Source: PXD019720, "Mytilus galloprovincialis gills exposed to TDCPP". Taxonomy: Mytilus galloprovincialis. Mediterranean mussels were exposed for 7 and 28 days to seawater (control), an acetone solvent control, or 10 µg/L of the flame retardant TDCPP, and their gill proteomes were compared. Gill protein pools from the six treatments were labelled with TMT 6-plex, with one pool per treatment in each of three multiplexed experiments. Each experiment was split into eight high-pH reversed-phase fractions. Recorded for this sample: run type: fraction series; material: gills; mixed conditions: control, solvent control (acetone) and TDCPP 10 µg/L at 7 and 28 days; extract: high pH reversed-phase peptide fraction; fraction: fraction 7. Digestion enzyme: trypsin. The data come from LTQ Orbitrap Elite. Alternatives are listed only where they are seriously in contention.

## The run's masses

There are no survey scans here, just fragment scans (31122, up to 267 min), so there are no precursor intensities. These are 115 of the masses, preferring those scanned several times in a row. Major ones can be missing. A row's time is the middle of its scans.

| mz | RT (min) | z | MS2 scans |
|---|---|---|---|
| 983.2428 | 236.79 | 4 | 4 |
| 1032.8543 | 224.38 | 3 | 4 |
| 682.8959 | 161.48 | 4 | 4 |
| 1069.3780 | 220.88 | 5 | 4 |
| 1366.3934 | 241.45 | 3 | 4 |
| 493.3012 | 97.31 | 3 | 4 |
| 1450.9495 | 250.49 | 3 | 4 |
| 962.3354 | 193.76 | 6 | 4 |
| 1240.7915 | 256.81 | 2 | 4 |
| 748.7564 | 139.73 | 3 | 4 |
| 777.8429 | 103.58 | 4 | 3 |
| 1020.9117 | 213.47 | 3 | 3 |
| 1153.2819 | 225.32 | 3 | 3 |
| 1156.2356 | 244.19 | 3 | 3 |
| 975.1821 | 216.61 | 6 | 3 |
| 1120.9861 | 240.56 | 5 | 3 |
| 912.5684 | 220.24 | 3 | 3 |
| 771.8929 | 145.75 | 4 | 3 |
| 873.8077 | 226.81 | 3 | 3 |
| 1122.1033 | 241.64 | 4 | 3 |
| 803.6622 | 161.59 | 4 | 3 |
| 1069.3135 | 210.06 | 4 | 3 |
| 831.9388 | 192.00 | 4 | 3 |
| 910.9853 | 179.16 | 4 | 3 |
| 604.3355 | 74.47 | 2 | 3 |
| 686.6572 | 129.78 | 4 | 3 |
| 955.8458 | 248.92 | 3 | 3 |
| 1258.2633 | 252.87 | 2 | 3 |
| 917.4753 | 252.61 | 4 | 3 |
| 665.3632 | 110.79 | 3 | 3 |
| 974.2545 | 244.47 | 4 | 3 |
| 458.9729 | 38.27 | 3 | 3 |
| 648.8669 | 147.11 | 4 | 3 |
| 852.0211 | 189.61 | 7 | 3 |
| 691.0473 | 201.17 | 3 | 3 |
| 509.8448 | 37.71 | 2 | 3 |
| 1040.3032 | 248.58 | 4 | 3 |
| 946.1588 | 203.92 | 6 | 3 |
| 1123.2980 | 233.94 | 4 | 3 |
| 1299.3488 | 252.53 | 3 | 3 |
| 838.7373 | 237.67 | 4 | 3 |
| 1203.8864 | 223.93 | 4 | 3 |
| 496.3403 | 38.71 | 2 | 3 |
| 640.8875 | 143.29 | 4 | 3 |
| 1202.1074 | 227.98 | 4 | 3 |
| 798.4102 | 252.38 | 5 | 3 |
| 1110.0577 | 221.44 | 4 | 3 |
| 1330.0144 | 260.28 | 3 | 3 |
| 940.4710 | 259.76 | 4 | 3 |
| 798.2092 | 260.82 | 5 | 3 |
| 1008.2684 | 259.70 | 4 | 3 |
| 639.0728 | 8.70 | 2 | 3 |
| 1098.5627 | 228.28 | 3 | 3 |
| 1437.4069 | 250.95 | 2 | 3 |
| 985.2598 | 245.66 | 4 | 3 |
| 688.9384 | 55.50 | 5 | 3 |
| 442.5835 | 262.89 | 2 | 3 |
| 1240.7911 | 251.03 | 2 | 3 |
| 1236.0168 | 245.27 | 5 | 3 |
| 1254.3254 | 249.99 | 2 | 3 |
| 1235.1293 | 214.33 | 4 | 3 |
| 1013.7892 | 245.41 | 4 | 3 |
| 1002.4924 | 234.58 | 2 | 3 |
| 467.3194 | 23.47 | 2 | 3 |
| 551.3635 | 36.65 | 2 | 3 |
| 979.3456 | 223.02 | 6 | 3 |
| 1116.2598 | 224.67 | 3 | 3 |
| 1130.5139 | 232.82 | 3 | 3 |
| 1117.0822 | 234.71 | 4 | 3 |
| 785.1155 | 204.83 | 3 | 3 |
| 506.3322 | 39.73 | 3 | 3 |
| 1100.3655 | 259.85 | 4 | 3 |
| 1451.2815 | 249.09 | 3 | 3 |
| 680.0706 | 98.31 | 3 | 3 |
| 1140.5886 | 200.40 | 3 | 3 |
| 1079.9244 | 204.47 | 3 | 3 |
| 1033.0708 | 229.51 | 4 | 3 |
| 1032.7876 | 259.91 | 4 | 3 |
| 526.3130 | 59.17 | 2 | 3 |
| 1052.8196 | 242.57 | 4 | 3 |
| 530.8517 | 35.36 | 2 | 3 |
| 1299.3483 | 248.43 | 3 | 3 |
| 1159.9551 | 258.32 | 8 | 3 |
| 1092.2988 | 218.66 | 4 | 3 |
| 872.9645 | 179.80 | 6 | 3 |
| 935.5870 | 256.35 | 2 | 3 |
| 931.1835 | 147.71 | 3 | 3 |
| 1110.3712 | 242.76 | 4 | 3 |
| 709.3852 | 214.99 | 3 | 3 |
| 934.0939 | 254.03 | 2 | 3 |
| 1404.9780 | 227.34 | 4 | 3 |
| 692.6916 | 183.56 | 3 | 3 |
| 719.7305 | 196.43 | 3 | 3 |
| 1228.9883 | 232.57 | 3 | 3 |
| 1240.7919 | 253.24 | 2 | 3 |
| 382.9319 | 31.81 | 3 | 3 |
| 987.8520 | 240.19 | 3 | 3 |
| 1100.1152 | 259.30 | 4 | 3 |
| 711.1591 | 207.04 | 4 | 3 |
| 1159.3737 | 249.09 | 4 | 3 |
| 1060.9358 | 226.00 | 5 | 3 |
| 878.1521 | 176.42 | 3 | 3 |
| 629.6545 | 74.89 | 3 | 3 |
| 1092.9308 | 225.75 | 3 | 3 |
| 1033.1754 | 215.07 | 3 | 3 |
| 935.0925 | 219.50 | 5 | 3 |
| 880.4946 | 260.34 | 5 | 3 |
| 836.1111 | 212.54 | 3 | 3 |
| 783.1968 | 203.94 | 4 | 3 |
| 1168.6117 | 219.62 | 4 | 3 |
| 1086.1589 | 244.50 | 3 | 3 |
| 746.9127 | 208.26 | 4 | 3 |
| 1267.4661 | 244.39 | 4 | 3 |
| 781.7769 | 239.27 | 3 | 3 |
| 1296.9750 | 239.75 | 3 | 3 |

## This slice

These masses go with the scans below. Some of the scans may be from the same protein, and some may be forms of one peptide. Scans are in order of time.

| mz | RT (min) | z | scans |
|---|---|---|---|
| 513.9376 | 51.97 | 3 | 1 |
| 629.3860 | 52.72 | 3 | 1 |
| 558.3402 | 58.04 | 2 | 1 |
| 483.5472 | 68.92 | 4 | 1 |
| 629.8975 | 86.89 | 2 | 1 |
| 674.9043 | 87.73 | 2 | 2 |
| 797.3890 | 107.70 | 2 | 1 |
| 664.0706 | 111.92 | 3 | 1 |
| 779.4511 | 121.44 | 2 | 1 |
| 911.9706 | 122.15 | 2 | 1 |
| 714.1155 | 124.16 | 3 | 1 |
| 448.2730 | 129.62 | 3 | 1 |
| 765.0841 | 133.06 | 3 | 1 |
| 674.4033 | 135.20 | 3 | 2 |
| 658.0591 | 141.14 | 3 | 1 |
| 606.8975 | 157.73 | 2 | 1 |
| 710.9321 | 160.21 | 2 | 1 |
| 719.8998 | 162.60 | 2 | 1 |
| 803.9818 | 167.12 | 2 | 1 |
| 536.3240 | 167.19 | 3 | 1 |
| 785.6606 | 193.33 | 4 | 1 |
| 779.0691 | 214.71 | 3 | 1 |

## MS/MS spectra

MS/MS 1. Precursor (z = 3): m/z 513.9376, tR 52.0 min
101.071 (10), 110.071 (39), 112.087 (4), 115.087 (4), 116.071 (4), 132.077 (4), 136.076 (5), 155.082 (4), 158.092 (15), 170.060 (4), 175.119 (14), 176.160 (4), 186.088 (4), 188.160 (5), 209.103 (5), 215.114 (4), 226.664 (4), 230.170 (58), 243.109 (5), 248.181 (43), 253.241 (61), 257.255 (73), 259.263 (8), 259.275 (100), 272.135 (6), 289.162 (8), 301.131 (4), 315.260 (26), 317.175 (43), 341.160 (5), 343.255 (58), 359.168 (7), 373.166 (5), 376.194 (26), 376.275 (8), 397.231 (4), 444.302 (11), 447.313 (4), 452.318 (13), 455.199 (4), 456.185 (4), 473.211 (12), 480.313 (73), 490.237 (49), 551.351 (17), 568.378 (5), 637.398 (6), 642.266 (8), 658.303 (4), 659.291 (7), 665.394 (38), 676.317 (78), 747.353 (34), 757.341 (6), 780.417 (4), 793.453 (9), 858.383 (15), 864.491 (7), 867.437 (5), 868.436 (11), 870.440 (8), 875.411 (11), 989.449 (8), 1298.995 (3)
Match: [+229.1629]-IHANQAWNSGGR
How sure: very strong, 99%
Peak identities: 101.071 immonium Q, 110.071 immonium H, 112.087 immonium R-NH3, 158.092 y1-NH3, 175.119 y1, 186.088 AN internal, 209.103 HA internal, 215.114 y2-NH3, 230.170 tag ion, 243.109 NQ internal, 272.135 y3-NH3, 289.162 y3, 301.131 WN internal, 315.260 a1, 343.255 b1, 359.168 y4-NH3, 376.194 y4, 397.231 b5 2+, 452.318 a2, 473.211 y5-NH3, 480.313 b2, 490.237 y5, 551.351 b3, 637.398 a4, 658.303 y6-H2O, 659.291 y6-NH3, 665.394 b4, 676.317 y6, 747.353 y7, 793.453 b5, 858.383 y8-NH3, 864.491 b6, 875.411 y8, 989.449 y9

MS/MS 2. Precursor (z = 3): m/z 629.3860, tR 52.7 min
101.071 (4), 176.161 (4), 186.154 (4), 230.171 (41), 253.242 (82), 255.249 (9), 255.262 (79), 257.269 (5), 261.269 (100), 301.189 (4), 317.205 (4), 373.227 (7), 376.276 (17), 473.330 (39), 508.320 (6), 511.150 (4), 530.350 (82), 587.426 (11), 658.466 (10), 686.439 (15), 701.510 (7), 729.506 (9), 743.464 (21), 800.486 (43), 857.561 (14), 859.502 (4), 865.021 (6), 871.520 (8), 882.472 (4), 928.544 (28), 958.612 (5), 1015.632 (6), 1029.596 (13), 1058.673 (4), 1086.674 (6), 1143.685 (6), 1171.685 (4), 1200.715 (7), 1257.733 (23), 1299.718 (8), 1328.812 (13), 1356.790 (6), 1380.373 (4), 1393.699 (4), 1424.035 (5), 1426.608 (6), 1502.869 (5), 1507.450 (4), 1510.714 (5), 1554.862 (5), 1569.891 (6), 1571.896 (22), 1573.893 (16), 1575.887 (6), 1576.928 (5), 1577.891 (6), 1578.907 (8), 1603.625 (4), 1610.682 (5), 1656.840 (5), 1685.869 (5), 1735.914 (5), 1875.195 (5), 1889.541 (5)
Match: [+229.1629]-K[+229.1629]AAQTGAGGGVGPK[+229.1629]
How sure: very strong, 99%
Peak identities: 101.071 immonium Q, 230.171 tag ion, 376.276 y1, 473.330 y2, 508.320 b6 2+, 530.350 y3, 587.426 b1, 658.466 b2, 686.439 y5, 701.510 a3, 729.506 b3, 743.464 y6, 800.486 y7, 857.561 b4, 871.520 y8, 928.544 y9, 958.612 b5, 1015.632 b6, 1029.596 y10, 1058.673 a7, 1086.674 b7, 1143.685 b8, 1200.715 b9, 1257.733 b10, 1299.718 y13, 1328.812 a11, 1356.790 b11

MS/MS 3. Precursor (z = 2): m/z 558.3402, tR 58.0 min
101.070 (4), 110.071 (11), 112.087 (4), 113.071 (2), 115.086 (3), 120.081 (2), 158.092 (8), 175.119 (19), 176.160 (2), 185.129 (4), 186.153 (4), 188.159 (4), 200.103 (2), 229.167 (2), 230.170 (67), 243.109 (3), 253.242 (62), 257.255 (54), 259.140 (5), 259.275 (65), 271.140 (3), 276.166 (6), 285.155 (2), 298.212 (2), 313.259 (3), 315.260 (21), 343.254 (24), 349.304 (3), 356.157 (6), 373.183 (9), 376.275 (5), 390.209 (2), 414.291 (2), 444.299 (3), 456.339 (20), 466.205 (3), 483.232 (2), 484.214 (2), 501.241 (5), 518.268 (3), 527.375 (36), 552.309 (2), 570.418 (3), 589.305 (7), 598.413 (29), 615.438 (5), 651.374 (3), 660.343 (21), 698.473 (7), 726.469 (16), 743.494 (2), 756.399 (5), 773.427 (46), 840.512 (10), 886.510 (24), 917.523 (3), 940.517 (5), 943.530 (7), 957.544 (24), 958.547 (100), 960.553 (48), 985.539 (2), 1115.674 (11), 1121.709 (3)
Match: [+229.1629]-IIAAQNTR
How sure: very strong, 99%
Peak identities: 101.070 immonium Q, 112.087 immonium R-NH3, 158.092 y1-NH3, 175.119 y1, 230.170 tag ion, 259.140 y2-NH3, 271.140 AAQ internal, 276.166 y2, 315.260 a1, 343.254 b1, 373.183 y3-NH3, 390.209 y3, 456.339 b2, 501.241 y4-NH3, 518.268 y4, 527.375 b3, 570.418 a4, 589.305 y5, 598.413 b4, 660.343 y6, 698.473 a5, 726.469 b5, 756.399 y7-NH3, 773.427 y7, 840.512 b6, 1115.674 p

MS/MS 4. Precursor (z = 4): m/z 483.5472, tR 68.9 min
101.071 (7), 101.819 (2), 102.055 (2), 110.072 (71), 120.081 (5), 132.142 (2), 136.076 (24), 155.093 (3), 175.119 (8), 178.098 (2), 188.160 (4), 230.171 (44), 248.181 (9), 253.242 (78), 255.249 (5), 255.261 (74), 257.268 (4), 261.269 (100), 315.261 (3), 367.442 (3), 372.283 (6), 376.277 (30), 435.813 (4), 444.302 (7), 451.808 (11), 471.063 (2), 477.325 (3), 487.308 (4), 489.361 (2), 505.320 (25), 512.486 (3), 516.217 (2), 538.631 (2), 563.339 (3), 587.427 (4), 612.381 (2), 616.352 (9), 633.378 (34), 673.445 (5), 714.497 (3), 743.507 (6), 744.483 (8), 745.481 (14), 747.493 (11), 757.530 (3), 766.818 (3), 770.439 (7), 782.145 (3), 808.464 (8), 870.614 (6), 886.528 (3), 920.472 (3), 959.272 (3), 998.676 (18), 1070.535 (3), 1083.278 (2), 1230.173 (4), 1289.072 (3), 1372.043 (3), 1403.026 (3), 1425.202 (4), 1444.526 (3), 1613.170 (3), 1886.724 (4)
Match: [+229.1629]-K[+229.1629]LGIQYHQEK[+229.1629]
How sure: very strong, 99%
Peak identities: 101.071 immonium Q, 102.055 immonium E, 110.072 immonium H, 136.076 immonium Y, 230.171 tag ion, 376.277 y1, 435.813 b4 2+, 487.308 y2-H2O, 505.320 y2, 587.427 b1, 616.352 y3-NH3, 633.378 y3, 757.530 b3, 770.439 y4, 870.614 b4, 998.676 b5

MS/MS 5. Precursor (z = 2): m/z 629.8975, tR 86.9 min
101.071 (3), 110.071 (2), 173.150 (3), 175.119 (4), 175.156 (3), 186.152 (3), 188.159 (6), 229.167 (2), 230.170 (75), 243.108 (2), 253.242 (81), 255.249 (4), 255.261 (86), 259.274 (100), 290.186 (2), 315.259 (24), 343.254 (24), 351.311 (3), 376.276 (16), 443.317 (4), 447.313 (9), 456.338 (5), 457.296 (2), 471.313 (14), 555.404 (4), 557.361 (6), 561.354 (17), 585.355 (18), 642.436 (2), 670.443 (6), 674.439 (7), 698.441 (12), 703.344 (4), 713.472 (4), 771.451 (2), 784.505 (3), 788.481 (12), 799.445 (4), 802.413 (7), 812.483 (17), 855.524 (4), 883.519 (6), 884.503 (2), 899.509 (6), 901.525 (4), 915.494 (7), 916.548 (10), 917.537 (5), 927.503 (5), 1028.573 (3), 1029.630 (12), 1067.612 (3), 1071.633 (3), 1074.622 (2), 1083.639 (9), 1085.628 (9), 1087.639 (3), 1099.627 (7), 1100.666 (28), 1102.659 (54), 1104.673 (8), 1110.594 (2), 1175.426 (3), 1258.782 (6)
Match: [+229.1629]-LQNLNAK[+229.1629]
How sure: very strong, 98%
Peak identities: 101.071 immonium Q, 230.170 tag ion, 315.259 a1, 343.254 b1, 376.276 y1, 443.317 a2, 447.313 y2, 471.313 b2, 557.361 a3, 561.354 y3, 585.355 b3, 670.443 a4, 674.439 y4, 698.441 b4, 771.451 y5-NH3, 788.481 y5, 812.483 b5, 855.524 a6, 883.519 b6, 899.509 y6-NH3, 916.548 y6, 1258.782 p

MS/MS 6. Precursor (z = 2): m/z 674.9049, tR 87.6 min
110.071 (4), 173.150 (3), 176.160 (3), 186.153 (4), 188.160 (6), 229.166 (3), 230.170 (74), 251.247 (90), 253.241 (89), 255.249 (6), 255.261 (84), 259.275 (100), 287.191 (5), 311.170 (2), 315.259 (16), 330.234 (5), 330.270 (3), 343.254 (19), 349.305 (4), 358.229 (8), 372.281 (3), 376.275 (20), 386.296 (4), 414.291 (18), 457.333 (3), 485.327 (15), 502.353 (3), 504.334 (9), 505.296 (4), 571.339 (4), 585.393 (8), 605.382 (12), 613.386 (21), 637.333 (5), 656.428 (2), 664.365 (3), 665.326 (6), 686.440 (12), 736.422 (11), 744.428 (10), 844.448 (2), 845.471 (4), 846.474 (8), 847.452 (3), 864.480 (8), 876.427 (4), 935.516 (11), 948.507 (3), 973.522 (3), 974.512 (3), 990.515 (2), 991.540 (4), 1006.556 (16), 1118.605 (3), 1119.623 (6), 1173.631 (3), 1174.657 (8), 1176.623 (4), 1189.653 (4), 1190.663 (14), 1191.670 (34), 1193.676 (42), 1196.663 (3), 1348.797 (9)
Match: [+229.1629]-LAAQMTQK[+229.1629]
How sure: very strong, 99%
Peak identities: 230.170 tag ion, 315.259 a1, 343.254 b1, 376.275 y1, 386.296 a2, 414.291 b2, 457.333 a3, 485.327 b3, 504.334 y2, 585.393 a4, 605.382 y3, 613.386 b4, 736.422 y4, 744.428 b5, 845.471 b6, 846.474 y5-H2O, 847.452 y5-NH3, 864.480 y5, 935.516 y6, 1006.556 y7, 1348.797 p

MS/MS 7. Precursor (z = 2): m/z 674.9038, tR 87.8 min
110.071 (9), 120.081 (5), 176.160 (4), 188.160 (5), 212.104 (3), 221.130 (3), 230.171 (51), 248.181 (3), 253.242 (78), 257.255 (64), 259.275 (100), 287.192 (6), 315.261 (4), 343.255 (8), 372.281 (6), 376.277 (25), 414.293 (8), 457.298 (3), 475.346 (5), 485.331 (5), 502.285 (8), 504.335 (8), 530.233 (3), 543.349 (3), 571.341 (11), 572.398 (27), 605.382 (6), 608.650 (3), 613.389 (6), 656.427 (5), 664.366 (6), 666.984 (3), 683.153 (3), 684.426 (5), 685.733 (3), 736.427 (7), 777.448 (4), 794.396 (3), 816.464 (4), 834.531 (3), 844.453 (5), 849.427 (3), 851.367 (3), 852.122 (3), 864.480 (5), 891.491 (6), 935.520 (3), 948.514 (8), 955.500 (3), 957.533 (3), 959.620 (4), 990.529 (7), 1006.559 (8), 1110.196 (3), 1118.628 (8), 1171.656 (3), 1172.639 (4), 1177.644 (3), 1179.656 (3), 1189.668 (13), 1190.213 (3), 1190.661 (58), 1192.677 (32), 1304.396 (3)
Same precursor as scan 6 and at about the same time. Recurring here: scan 6's b4, y1, y2, y3, y4, y5, y6 and y7.
Match: [+229.1629]-LAAQMTQK[+229.1629]
How sure: strong, 90%
Peak identities: 230.171 tag ion, 315.261 a1, 343.255 b1, 376.277 y1, 414.293 b2, 485.331 b3, 504.335 y2, 605.382 y3, 613.389 b4, 736.427 y4, 864.480 y5, 935.520 y6, 1006.559 y7

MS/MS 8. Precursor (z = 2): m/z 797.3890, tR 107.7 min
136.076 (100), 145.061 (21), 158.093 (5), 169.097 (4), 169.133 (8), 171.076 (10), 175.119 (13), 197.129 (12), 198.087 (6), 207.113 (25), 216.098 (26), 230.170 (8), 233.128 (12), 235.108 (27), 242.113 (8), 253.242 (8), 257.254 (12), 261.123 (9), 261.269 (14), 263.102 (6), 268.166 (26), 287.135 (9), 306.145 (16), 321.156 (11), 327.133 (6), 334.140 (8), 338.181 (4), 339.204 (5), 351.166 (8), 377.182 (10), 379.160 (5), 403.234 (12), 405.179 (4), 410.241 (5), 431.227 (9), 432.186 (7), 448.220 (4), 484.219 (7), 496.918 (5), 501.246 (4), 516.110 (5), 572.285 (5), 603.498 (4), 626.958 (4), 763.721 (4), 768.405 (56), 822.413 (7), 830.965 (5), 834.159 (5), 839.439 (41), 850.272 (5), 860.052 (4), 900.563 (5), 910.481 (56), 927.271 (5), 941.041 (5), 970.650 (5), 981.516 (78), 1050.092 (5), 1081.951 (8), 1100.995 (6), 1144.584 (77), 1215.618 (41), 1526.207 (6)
Match: SGAYAYAAAPVAYYR
How sure: very strong, 99%
Peak identities: 136.076 immonium Y, 145.061 b2, 158.093 y1-NH3, 169.097 AP internal, 169.133 PV-CO internal, 175.119 y1, 197.129 PV internal, 198.087 b3-H2O, 207.113 AY-CO internal, 216.098 b3, 235.108 AY internal, 268.166 APV internal, 306.145 AYA internal, 321.156 y2-NH3, 327.133 YY internal, 338.181 y2, 339.204 AAPV internal, 351.166 a4, 377.182 AYAA internal, 379.160 b4, 431.227 PVAY internal, 432.186 b5-H2O, 484.219 y3-NH3, 501.246 y3, 572.285 y4, 768.405 y6, 822.413 y7-NH3, 839.439 y7, 910.481 y8, 981.516 y9, 1144.584 y10, 1215.618 y11

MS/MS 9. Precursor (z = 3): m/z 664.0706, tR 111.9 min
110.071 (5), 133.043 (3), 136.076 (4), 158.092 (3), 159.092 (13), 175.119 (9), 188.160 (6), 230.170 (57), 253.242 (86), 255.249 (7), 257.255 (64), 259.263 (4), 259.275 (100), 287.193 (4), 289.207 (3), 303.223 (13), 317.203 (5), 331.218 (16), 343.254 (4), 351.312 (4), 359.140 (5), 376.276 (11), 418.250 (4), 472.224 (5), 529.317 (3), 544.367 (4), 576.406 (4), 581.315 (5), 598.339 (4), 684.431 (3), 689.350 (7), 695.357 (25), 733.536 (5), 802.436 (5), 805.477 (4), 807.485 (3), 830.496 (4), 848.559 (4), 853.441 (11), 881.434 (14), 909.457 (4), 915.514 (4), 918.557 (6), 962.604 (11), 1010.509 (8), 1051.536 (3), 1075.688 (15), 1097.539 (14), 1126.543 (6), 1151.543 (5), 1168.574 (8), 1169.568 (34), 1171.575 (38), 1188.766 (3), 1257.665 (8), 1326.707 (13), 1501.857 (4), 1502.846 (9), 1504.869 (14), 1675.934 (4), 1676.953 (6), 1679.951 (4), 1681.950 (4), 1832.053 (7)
Match: [+229.1629]-TPTC[+57.0215]LLLNDK[+229.1629]K[+229.1629]
How sure: strong, 90%
Peak identities: 133.043 immonium C(cam), 230.170 tag ion, 303.223 a1, 331.218 b1, 376.276 y1, 529.317 b3, 689.350 b4, 733.536 y2, 802.436 b5, 830.496 y10 2+, 848.559 y3, 915.514 b6, 962.604 y4, 1075.688 y5, 1188.766 y6, 1257.665 b9

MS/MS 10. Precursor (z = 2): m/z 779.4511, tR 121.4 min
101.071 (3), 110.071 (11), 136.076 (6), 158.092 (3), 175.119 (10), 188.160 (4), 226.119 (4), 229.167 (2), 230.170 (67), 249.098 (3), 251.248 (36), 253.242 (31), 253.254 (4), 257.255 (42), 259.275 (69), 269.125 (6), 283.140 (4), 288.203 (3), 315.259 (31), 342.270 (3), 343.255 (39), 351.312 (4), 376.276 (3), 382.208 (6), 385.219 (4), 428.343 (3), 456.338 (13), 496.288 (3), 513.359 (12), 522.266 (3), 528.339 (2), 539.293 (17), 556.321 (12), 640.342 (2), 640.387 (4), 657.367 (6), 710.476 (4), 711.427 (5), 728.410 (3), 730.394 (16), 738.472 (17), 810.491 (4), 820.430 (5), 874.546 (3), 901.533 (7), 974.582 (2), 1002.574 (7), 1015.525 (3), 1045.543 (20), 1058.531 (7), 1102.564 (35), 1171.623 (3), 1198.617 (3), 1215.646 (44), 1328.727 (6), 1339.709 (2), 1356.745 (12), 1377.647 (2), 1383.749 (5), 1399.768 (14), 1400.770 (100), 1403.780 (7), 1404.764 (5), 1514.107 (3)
Match: [+229.1629]-IIGPQYTPGNLR
How sure: very strong, 99%
Peak identities: 101.071 immonium Q, 136.076 immonium Y, 158.092 y1-NH3, 175.119 y1, 230.170 tag ion, 269.125 PGN internal, 283.140 GPQ internal, 288.203 y2, 315.259 a1, 343.255 b1, 382.208 PGNL internal, 385.219 y3-NH3, 428.343 a2, 456.338 b2, 513.359 b3, 539.293 y5-NH3, 556.321 y5, 640.342 y6-NH3, 657.367 y6, 710.476 a5, 738.472 b5, 820.430 y7, 901.533 b6, 974.582 a7, 1002.574 b7, 1045.543 y9, 1102.564 y10, 1198.617 y11-NH3, 1215.646 y11

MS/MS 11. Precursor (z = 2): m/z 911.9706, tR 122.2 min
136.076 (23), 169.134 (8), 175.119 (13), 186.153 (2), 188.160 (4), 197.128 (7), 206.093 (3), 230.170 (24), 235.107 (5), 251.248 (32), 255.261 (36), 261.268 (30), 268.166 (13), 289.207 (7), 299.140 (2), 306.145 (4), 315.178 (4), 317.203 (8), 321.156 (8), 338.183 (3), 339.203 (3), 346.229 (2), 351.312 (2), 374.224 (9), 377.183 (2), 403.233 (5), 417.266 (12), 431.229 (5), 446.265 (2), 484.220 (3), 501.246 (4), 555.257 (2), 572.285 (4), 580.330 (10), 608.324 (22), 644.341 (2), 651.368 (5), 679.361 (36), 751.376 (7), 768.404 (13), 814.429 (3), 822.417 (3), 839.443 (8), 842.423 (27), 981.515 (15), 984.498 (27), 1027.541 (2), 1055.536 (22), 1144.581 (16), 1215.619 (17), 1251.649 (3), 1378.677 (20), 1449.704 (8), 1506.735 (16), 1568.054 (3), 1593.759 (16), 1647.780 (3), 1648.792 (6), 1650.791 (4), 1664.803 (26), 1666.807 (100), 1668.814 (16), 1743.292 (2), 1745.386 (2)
Against scan 8, this peptide measures about 229.16 Da heavier. Shared peaks include scan 8's y2, y3, y4, y6, y7, y9, y10 and y11. Moved by the same mass: scan 8's b2 to 374.224, b4 to 608.324.
Match: [+229.1629]-SGAYAYAAAPVAYYR
How sure: very strong, 99%
Peak identities: 136.076 immonium Y, 169.134 PV-CO internal, 175.119 y1, 197.128 PV internal, 230.170 tag ion, 235.107 AY internal, 268.166 APV internal, 289.207 a1, 306.145 AYA internal, 317.203 b1, 321.156 y2-NH3, 338.183 y2, 339.203 AAPV internal, 346.229 a2, 374.224 b2, 377.183 AYAA internal, 417.266 a3, 431.229 PVAY internal, 484.220 y3-NH3, 501.246 y3, 555.257 y4-NH3, 572.285 y4, 580.330 a4, 608.324 b4, 651.368 a5, 679.361 b5, 751.376 y6-NH3, 768.404 y6, 814.429 a6, 822.417 y7-NH3, 839.443 y7, 842.423 b6, 981.515 y9, 984.498 b8, 1027.541 a9, 1055.536 b9, 1144.581 y10, 1215.619 y11, 1251.649 b11, 1378.677 y12, 1449.704 y13, 1506.735 y14

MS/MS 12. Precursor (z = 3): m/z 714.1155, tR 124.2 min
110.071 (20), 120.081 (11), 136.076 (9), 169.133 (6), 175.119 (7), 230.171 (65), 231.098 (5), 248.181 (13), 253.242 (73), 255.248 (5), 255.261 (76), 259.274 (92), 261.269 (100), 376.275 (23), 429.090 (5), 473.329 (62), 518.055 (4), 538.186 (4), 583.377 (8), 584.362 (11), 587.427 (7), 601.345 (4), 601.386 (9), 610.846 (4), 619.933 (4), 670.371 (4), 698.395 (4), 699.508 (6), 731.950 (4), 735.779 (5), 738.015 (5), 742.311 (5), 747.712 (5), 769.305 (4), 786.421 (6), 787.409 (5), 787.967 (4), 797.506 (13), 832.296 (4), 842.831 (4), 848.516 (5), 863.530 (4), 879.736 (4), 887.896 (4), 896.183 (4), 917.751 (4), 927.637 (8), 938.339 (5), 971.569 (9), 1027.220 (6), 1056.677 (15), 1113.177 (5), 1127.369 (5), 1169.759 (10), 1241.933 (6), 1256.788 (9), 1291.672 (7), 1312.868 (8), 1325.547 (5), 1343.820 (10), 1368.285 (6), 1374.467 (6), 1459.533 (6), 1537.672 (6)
Match: [+229.1629]-K[+229.1629]ILNELSSPVQPK[+229.1629]
How sure: very strong, 99%
Peak identities: 230.171 tag ion, 376.275 y1, 473.329 y2, 583.377 y3-H2O, 584.362 y3-NH3, 587.427 b1, 601.386 y3, 797.506 y5, 927.637 b4, 971.569 y7, 1056.677 b5, 1169.759 b6, 1256.788 b7, 1343.820 b8

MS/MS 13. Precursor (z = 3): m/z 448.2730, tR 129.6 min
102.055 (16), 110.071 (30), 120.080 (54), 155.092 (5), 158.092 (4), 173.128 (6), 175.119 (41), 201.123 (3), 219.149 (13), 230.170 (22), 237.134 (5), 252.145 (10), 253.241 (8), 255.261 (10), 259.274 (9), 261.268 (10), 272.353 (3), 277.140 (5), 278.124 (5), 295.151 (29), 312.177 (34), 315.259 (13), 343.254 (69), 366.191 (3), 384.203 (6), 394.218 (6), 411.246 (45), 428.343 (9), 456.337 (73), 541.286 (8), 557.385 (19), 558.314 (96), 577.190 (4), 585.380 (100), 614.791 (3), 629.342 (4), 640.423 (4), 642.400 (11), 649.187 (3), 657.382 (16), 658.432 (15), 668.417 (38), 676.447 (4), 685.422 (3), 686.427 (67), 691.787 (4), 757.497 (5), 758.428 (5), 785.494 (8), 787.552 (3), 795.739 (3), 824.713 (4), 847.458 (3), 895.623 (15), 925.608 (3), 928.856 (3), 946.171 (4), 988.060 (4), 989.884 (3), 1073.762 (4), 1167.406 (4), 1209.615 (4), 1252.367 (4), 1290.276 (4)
Match: [+229.1629]-LLETVFVHR
How sure: very strong, 99%
Peak identities: 102.055 immonium E, 110.071 immonium H, 120.080 immonium F, 158.092 y1-NH3, 173.128 TV-CO internal, 175.119 y1, 201.123 TV internal, 230.170 tag ion, 237.134 VH internal, 295.151 y2-NH3, 312.177 y2, 315.259 a1, 343.254 b1, 384.203 FVH internal, 394.218 y3-NH3, 411.246 y3, 428.343 a2, 456.337 b2, 541.286 y4-NH3, 557.385 a3, 558.314 y4, 585.380 b3, 657.382 y5, 658.432 a4, 668.417 b4-H2O, 686.427 b4, 757.497 a5, 758.428 y6, 785.494 b5

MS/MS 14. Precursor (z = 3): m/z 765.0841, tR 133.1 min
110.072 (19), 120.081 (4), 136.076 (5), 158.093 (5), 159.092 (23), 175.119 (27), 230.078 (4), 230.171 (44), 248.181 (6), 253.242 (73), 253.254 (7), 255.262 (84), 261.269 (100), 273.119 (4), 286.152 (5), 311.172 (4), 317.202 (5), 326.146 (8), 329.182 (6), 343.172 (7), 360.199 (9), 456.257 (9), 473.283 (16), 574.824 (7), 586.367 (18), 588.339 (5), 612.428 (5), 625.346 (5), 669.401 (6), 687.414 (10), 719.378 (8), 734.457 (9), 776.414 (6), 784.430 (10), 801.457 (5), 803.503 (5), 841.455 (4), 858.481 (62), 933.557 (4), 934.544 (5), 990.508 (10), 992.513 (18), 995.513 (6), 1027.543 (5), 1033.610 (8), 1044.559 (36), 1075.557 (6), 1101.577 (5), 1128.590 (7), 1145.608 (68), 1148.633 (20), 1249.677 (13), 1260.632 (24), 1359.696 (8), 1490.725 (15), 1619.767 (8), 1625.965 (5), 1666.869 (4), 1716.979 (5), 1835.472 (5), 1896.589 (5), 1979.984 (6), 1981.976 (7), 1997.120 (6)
Match: [+229.1629]-SK[+229.1629]EMVDTWGNTIIGQR
How sure: very strong, 99%
Peak identities: 158.093 y1-NH3, 159.092 immonium W, 175.119 y1, 230.171 tag ion, 273.119 GNT internal, 286.152 y2-NH3, 311.172 NTI-H2O internal, 317.202 b1, 329.182 NTI internal, 343.172 y3-NH3, 360.199 y3, 456.257 y4-NH3, 473.283 y4, 574.824 b6 2+, 586.367 y5, 625.346 b7 2+, 669.401 y6-H2O, 687.414 y6, 784.430 y7-NH3, 801.457 y7, 803.503 b3, 841.455 y8-NH3, 858.481 y8, 934.544 b4, 1033.610 b5, 1044.559 y9, 1145.608 y10, 1148.633 b6, 1249.677 b7, 1260.632 y11, 1359.696 y12

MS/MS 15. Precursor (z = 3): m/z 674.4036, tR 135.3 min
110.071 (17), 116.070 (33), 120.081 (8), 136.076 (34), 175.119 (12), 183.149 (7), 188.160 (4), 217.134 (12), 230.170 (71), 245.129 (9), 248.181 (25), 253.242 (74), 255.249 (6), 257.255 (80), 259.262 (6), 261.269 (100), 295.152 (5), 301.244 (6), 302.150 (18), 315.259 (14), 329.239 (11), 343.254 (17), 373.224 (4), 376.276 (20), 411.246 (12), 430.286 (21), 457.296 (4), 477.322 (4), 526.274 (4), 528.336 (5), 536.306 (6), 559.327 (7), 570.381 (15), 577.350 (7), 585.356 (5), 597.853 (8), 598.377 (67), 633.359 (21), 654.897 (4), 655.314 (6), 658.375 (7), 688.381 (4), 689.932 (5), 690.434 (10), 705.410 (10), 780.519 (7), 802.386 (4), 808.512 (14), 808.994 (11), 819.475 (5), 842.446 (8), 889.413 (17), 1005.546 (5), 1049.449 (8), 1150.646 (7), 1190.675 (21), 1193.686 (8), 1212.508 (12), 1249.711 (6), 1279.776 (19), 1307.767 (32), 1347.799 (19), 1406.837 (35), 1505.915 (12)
Match: [+229.1629]-VQHK[+229.1629]ENLVVPFGVP
How sure: very strong, 98%
Peak identities: 110.071 immonium H, 116.070 y1, 120.081 immonium F, 230.170 tag ion, 301.244 a1, 329.239 b1, 457.296 b2, 597.853 b6 2+, 1307.767 b7, 1406.837 b8, 1505.915 b9

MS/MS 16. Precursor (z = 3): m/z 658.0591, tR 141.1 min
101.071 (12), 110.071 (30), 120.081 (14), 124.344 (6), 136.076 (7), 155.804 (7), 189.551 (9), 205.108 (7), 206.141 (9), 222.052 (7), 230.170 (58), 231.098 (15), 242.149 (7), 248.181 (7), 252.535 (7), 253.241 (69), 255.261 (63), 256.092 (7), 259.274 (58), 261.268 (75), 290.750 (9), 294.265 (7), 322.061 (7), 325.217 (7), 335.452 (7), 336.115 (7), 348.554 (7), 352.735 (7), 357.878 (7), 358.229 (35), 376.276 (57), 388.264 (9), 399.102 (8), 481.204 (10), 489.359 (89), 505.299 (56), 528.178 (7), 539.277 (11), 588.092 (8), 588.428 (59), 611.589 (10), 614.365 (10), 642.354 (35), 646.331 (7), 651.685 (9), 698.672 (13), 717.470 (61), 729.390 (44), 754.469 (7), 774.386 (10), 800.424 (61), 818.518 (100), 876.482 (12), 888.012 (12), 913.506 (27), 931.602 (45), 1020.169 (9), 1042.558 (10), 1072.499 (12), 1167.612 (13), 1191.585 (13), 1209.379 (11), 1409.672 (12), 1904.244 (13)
Match: [+229.1629]-QFHSALQLTEVLK[+229.1629]
How sure: very strong, 99%
Peak identities: 101.071 immonium Q, 110.071 immonium H, 120.081 immonium F, 230.170 tag ion, 231.098 TE internal, 242.149 LQ internal, 358.229 b1, 376.276 y1, 489.359 y2, 505.299 b2, 588.428 y3, 614.365 a3, 642.354 b3, 717.470 y4, 729.390 b4, 800.424 b5, 818.518 y5, 913.506 b6, 931.602 y6

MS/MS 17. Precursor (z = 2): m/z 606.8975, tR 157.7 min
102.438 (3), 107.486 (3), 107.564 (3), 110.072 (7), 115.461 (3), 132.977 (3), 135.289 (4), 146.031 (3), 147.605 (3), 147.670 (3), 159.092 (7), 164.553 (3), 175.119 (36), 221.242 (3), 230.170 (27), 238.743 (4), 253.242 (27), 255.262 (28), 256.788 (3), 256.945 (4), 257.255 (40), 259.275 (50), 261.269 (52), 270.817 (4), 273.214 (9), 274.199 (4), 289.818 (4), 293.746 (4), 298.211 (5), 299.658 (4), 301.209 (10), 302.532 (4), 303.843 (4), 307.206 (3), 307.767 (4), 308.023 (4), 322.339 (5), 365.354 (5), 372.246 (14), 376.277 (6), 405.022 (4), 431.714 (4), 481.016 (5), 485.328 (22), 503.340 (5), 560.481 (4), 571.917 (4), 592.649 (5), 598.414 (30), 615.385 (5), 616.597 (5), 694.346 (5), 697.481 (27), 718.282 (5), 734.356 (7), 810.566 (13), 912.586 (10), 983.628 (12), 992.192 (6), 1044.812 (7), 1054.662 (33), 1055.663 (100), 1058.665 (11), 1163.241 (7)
Match: [+229.1629]-AALIVLIDR
How sure: very strong, 99%
Peak identities: 175.119 y1, 230.170 tag ion, 273.214 a1, 298.211 ALI internal, 301.209 b1, 372.246 b2, 485.328 b3, 598.414 b4, 615.385 y5, 697.481 b5, 810.566 b6, 912.586 y8

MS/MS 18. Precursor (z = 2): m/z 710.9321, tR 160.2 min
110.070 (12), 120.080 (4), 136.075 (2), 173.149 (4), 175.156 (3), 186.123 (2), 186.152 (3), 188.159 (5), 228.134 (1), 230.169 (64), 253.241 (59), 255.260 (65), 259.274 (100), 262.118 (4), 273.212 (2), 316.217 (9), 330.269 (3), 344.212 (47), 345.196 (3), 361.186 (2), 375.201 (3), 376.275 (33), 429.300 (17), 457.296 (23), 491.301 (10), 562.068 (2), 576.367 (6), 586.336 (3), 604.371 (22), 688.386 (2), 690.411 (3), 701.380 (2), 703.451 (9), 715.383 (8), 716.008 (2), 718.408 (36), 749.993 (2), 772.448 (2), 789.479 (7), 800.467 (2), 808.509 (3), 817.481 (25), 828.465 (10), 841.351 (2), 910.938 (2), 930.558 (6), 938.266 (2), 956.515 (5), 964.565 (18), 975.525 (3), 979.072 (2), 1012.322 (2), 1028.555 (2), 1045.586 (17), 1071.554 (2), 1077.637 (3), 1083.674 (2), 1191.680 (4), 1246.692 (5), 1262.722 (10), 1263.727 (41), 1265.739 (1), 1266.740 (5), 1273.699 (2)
Match: [+229.1629]-NIFNVLDK[+229.1629]
How sure: very strong, 99%
Peak identities: 120.080 immonium F, 230.169 tag ion, 316.217 a1, 344.212 b1, 361.186 FNV internal, 375.201 IFN internal, 376.275 y1, 429.300 a2, 457.296 b2, 491.301 y2, 576.367 a3, 690.411 a4, 701.380 b4-NH3, 703.451 y4, 718.408 b4, 789.479 a5, 800.467 y5-NH3, 817.481 b5, 930.558 b6, 964.565 y6, 1028.555 b7-NH3, 1045.586 b7
Apparently also in the isolation window: [+229.1629]-NIEELQNHILAFTK[+229.1629]/3 at m/z 710.08, with 586.336 b3, 715.383 b4, 808.509 y5, 828.465 b5

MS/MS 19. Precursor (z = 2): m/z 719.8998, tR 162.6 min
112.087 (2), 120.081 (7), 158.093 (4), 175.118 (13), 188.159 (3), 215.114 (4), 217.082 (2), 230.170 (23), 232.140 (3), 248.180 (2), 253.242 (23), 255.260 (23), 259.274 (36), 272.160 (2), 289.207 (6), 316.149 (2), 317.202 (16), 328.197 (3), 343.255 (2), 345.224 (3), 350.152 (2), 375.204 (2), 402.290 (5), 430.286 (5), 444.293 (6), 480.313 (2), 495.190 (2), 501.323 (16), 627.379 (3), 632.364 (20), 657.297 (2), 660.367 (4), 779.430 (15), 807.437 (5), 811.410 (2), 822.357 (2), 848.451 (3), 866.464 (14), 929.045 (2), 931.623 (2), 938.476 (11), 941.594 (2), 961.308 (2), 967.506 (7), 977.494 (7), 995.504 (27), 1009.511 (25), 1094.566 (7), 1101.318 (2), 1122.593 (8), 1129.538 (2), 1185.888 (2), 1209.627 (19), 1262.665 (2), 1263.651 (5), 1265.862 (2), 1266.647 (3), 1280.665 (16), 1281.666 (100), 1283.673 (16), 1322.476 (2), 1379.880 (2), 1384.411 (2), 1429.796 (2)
Match: [+229.1629]-SIAMFSEVIGR
How sure: very strong, 99%
Peak identities: 112.087 immonium R-NH3, 120.081 immonium F, 158.093 y1-NH3, 175.118 y1, 215.114 y2-NH3, 217.082 SE internal, 230.170 tag ion, 232.140 y2, 289.207 a1, 316.149 SEV internal, 317.202 b1, 328.197 y3-NH3, 345.224 y3, 350.152 AMF internal, 402.290 a2, 430.286 b2, 444.293 y4, 495.190 MFSE internal, 501.323 b3, 632.364 b4, 660.367 y6, 779.430 b5, 807.437 y7, 848.451 b6-H2O, 866.464 b6, 938.476 y8, 967.506 a7, 977.494 b7-H2O, 995.504 b7, 1009.511 y9, 1094.566 b8, 1122.593 y10

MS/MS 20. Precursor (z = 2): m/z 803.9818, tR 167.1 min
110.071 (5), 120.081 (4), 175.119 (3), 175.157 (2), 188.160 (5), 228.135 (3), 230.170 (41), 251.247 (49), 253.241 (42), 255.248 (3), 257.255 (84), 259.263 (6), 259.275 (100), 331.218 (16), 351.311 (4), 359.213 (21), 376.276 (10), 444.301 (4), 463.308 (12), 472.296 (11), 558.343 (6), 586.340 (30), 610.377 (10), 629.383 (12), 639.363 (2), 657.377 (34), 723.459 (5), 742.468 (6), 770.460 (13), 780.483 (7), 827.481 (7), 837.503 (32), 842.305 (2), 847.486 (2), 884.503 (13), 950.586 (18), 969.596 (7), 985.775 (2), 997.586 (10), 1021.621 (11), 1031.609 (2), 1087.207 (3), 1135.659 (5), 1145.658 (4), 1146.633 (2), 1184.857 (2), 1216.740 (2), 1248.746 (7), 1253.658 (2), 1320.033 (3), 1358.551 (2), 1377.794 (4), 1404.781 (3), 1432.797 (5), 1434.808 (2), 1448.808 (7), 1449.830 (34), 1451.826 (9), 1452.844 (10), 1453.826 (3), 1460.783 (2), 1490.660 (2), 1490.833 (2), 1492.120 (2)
Match: [+229.1629]-ELNAIGGLFSK[+229.1629]
How sure: very strong, 99%
Peak identities: 120.081 immonium F, 228.135 IGG internal, 230.170 tag ion, 331.218 a1, 359.213 b1, 376.276 y1, 444.301 a2, 463.308 y2, 472.296 b2, 558.343 a3, 586.340 b3, 610.377 y3, 629.383 a4, 639.363 b4-H2O, 657.377 b4, 723.459 y4, 742.468 a5, 770.460 b5, 780.483 y5, 827.481 b6, 837.503 y6, 884.503 b7, 950.586 y7, 969.596 a8, 997.586 b8, 1021.621 y8, 1135.659 y9, 1248.746 y10

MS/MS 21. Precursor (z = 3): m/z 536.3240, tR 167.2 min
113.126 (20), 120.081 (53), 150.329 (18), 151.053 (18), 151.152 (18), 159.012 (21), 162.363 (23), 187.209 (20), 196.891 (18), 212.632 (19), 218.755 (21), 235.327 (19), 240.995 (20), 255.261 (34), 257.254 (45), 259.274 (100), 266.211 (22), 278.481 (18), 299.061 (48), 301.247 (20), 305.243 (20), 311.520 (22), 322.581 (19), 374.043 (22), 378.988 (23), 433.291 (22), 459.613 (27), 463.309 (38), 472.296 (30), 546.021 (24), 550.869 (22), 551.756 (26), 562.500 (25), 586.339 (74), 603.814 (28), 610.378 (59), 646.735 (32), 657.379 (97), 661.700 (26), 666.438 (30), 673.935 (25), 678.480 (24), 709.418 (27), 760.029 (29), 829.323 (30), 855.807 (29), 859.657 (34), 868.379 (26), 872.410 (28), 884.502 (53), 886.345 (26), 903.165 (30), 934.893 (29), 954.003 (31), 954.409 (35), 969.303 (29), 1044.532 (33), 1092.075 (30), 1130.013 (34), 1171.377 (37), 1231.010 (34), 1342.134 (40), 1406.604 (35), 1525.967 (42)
The same neutral mass as scan 20, in a different charge state and at about the same time. Recurring here: scan 20's b2, b3, b4, b7, y2 and y3.
Match: [+229.1629]-ELNAIGGLFSK[+229.1629]
How sure: very strong, 99%
Peak identities: 120.081 immonium F, 463.309 y2, 472.296 b2, 586.339 b3, 610.378 y3, 657.379 b4, 884.502 b7

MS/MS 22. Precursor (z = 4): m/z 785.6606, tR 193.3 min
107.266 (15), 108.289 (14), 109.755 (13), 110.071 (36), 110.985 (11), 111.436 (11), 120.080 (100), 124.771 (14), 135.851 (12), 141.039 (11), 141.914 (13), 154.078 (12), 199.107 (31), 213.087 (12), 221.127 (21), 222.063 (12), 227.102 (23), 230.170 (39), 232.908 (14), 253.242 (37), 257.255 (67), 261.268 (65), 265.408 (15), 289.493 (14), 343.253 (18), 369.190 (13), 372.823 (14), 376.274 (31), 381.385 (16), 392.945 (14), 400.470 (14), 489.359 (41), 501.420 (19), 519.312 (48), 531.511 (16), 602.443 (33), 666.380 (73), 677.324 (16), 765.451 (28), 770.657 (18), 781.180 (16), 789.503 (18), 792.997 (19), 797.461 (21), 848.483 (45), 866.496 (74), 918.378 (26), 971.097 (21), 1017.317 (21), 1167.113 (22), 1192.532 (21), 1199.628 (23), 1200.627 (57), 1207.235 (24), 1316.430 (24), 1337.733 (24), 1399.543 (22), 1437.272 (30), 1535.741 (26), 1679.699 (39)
Match: [+229.1629]-AFAFVTFADPEVSQSLC[+57.0215]GEDHIIK[+229.1629]
How sure: strong, 90%
Peak identities: 110.071 immonium H, 120.080 immonium F, 230.170 tag ion, 376.274 y1, 489.359 y2, 519.312 b3, 602.443 y3, 666.380 b4, 765.451 b5, 848.483 b6-H2O, 866.496 b6, 1199.628 b9, 1200.627 y8

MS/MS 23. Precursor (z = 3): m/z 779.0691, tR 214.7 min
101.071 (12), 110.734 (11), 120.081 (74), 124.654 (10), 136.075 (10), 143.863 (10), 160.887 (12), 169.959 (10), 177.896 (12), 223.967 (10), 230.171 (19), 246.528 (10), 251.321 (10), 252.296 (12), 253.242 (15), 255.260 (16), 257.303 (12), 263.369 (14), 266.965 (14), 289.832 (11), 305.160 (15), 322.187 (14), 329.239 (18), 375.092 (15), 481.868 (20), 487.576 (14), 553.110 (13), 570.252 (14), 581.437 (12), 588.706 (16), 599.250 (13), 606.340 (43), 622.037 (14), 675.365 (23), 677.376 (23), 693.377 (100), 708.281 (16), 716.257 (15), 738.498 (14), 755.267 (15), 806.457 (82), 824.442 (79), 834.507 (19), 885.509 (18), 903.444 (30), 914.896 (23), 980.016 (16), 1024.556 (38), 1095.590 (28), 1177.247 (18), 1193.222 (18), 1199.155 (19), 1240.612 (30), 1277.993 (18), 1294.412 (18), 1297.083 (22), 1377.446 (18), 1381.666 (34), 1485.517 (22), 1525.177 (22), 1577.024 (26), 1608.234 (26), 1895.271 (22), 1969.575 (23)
Match: [+229.1629]-VYNSLFDGDASIFAGQVFR
How sure: very strong, 99%
Peak identities: 101.071 immonium Q, 120.081 immonium F, 136.075 immonium Y, 230.171 tag ion, 305.160 y2-NH3, 322.187 y2, 329.239 b1, 606.340 b3, 675.365 b4-H2O, 677.376 y6, 693.377 b4, 806.457 b5, 824.442 y7, 1024.556 y9, 1095.590 y10, 1240.612 b9, 1381.666 b11-NH3

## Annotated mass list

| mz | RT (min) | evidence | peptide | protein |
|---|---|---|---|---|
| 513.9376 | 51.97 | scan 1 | [+229.1629]-IHANQAWNSGGR | Heat shock 70 kDa protein 12A (A0A8B6FMN8) |
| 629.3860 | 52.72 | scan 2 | [+229.1629]-K[+229.1629]AAQTGAGGGVGPK[+229.1629] | Trichohyalin-plectin-homology domain-containing protein (A0A8B6CA14) |
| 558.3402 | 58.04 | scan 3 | [+229.1629]-IIAAQNTR | Trichohyalin-plectin-homology domain-containing protein (A0A8B6CA14) |
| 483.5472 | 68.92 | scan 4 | [+229.1629]-K[+229.1629]LGIQYHQEK[+229.1629] | Trichohyalin-plectin-homology domain-containing protein (A0A8B6CA14) |
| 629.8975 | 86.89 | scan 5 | [+229.1629]-LQNLNAK[+229.1629] | very-long-chain enoyl-CoA reductase (A0A8B6GZ97) |
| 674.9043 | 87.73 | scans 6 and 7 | [+229.1629]-LAAQMTQK[+229.1629] | Trichohyalin-plectin-homology domain-containing protein (A0A8B6CA14) |
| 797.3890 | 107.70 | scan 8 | SGAYAYAAAPVAYYR | Collagen, type IV, alpha (A0A8B6EZ83) |
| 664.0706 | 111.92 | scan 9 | [+229.1629]-TPTC[+57.0215]LLLNDK[+229.1629]K[+229.1629] | Heat shock 70 kDa protein 12A (A0A8B6FMN8) |
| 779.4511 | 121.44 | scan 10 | [+229.1629]-IIGPQYTPGNLR | Uncharacterized protein (A0A8B6DMY0) |
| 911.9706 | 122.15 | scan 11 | [+229.1629]-SGAYAYAAAPVAYYR | Collagen, type IV, alpha (A0A8B6EZ83) |
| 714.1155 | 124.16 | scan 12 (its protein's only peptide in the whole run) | [+229.1629]-K[+229.1629]ILNELSSPVQPK[+229.1629] | Camp-responsive x3 element modulator isoform (A0A3L5TSF6) (rests on one peptide) |
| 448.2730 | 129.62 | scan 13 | [+229.1629]-LLETVFVHR | very-long-chain enoyl-CoA reductase (A0A8B6GZ97) |
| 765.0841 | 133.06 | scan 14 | [+229.1629]-SK[+229.1629]EMVDTWGNTIIGQR | Trichohyalin-plectin-homology domain-containing protein (A0A8B6CA14) |
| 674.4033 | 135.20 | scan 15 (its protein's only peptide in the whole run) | [+229.1629]-VQHK[+229.1629]ENLVVPFGVP | Ragulator complex protein LAMTOR1 (A0A8B6EZ48) (rests on one peptide) |
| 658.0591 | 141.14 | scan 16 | [+229.1629]-QFHSALQLTEVLK[+229.1629] | Trichohyalin-plectin-homology domain-containing protein (A0A8B6CA14) |
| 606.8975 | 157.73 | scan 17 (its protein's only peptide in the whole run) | [+229.1629]-AALIVLIDR | RNA helicase (A0A8B6E1R9) (rests on one peptide) |
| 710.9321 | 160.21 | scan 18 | [+229.1629]-NIFNVLDK[+229.1629] | Neurocalcin delta (A0A8B6G7I8) |
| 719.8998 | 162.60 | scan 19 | [+229.1629]-SIAMFSEVIGR | Phosphoglycerate kinase (A0A8B6G107) |
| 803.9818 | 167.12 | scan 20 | [+229.1629]-ELNAIGGLFSK[+229.1629] | Uncharacterized protein (A0A8B6DMY0) |
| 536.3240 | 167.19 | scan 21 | [+229.1629]-ELNAIGGLFSK[+229.1629] | Uncharacterized protein (A0A8B6DMY0) |
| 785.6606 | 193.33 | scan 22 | [+229.1629]-AFAFVTFADPEVSQSLC[+57.0215]GEDHIIK[+229.1629] | TAR DNA-binding protein 43 (A0A8B6E5C5) |
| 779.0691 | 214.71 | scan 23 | [+229.1629]-VYNSLFDGDASIFAGQVFR | Neurocalcin delta (A0A8B6G7I8) |

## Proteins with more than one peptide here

- Scans 1 and 9: 2 peptides of Heat shock 70 kDa protein 12A (MGAL_10B039141, A0A8B6FMN8). These scans cover residues 56-67 and 74-84 of its 630 residues.
- Scans 2, 3, 4, 6, 7, 14 and 16: 6 peptides of Trichohyalin-plectin-homology domain-containing protein (MGAL_10B032297, A0A8B6CA14). These scans cover residues 77-92, 145-157, 203-210, 240-249, 328-335 and 489-502 of its 552 residues.
- Scans 5 and 13: 2 peptides of very-long-chain enoyl-CoA reductase (MGAL_10B072450, A0A8B6GZ97). These scans cover residues 54-60 and 175-183 of its 341 residues.
- Scans 10, 20 and 21: 2 peptides of Uncharacterized protein (MGAL_10B063474, A0A8B6DMY0). These scans cover residues 89-99 and 226-237 of its 350 residues.
- Scans 18 and 23: 2 peptides of Neurocalcin delta (MGAL_10B050608, A0A8B6G7I8). These scans cover residues 57-75 and 154-161 of its 194 residues.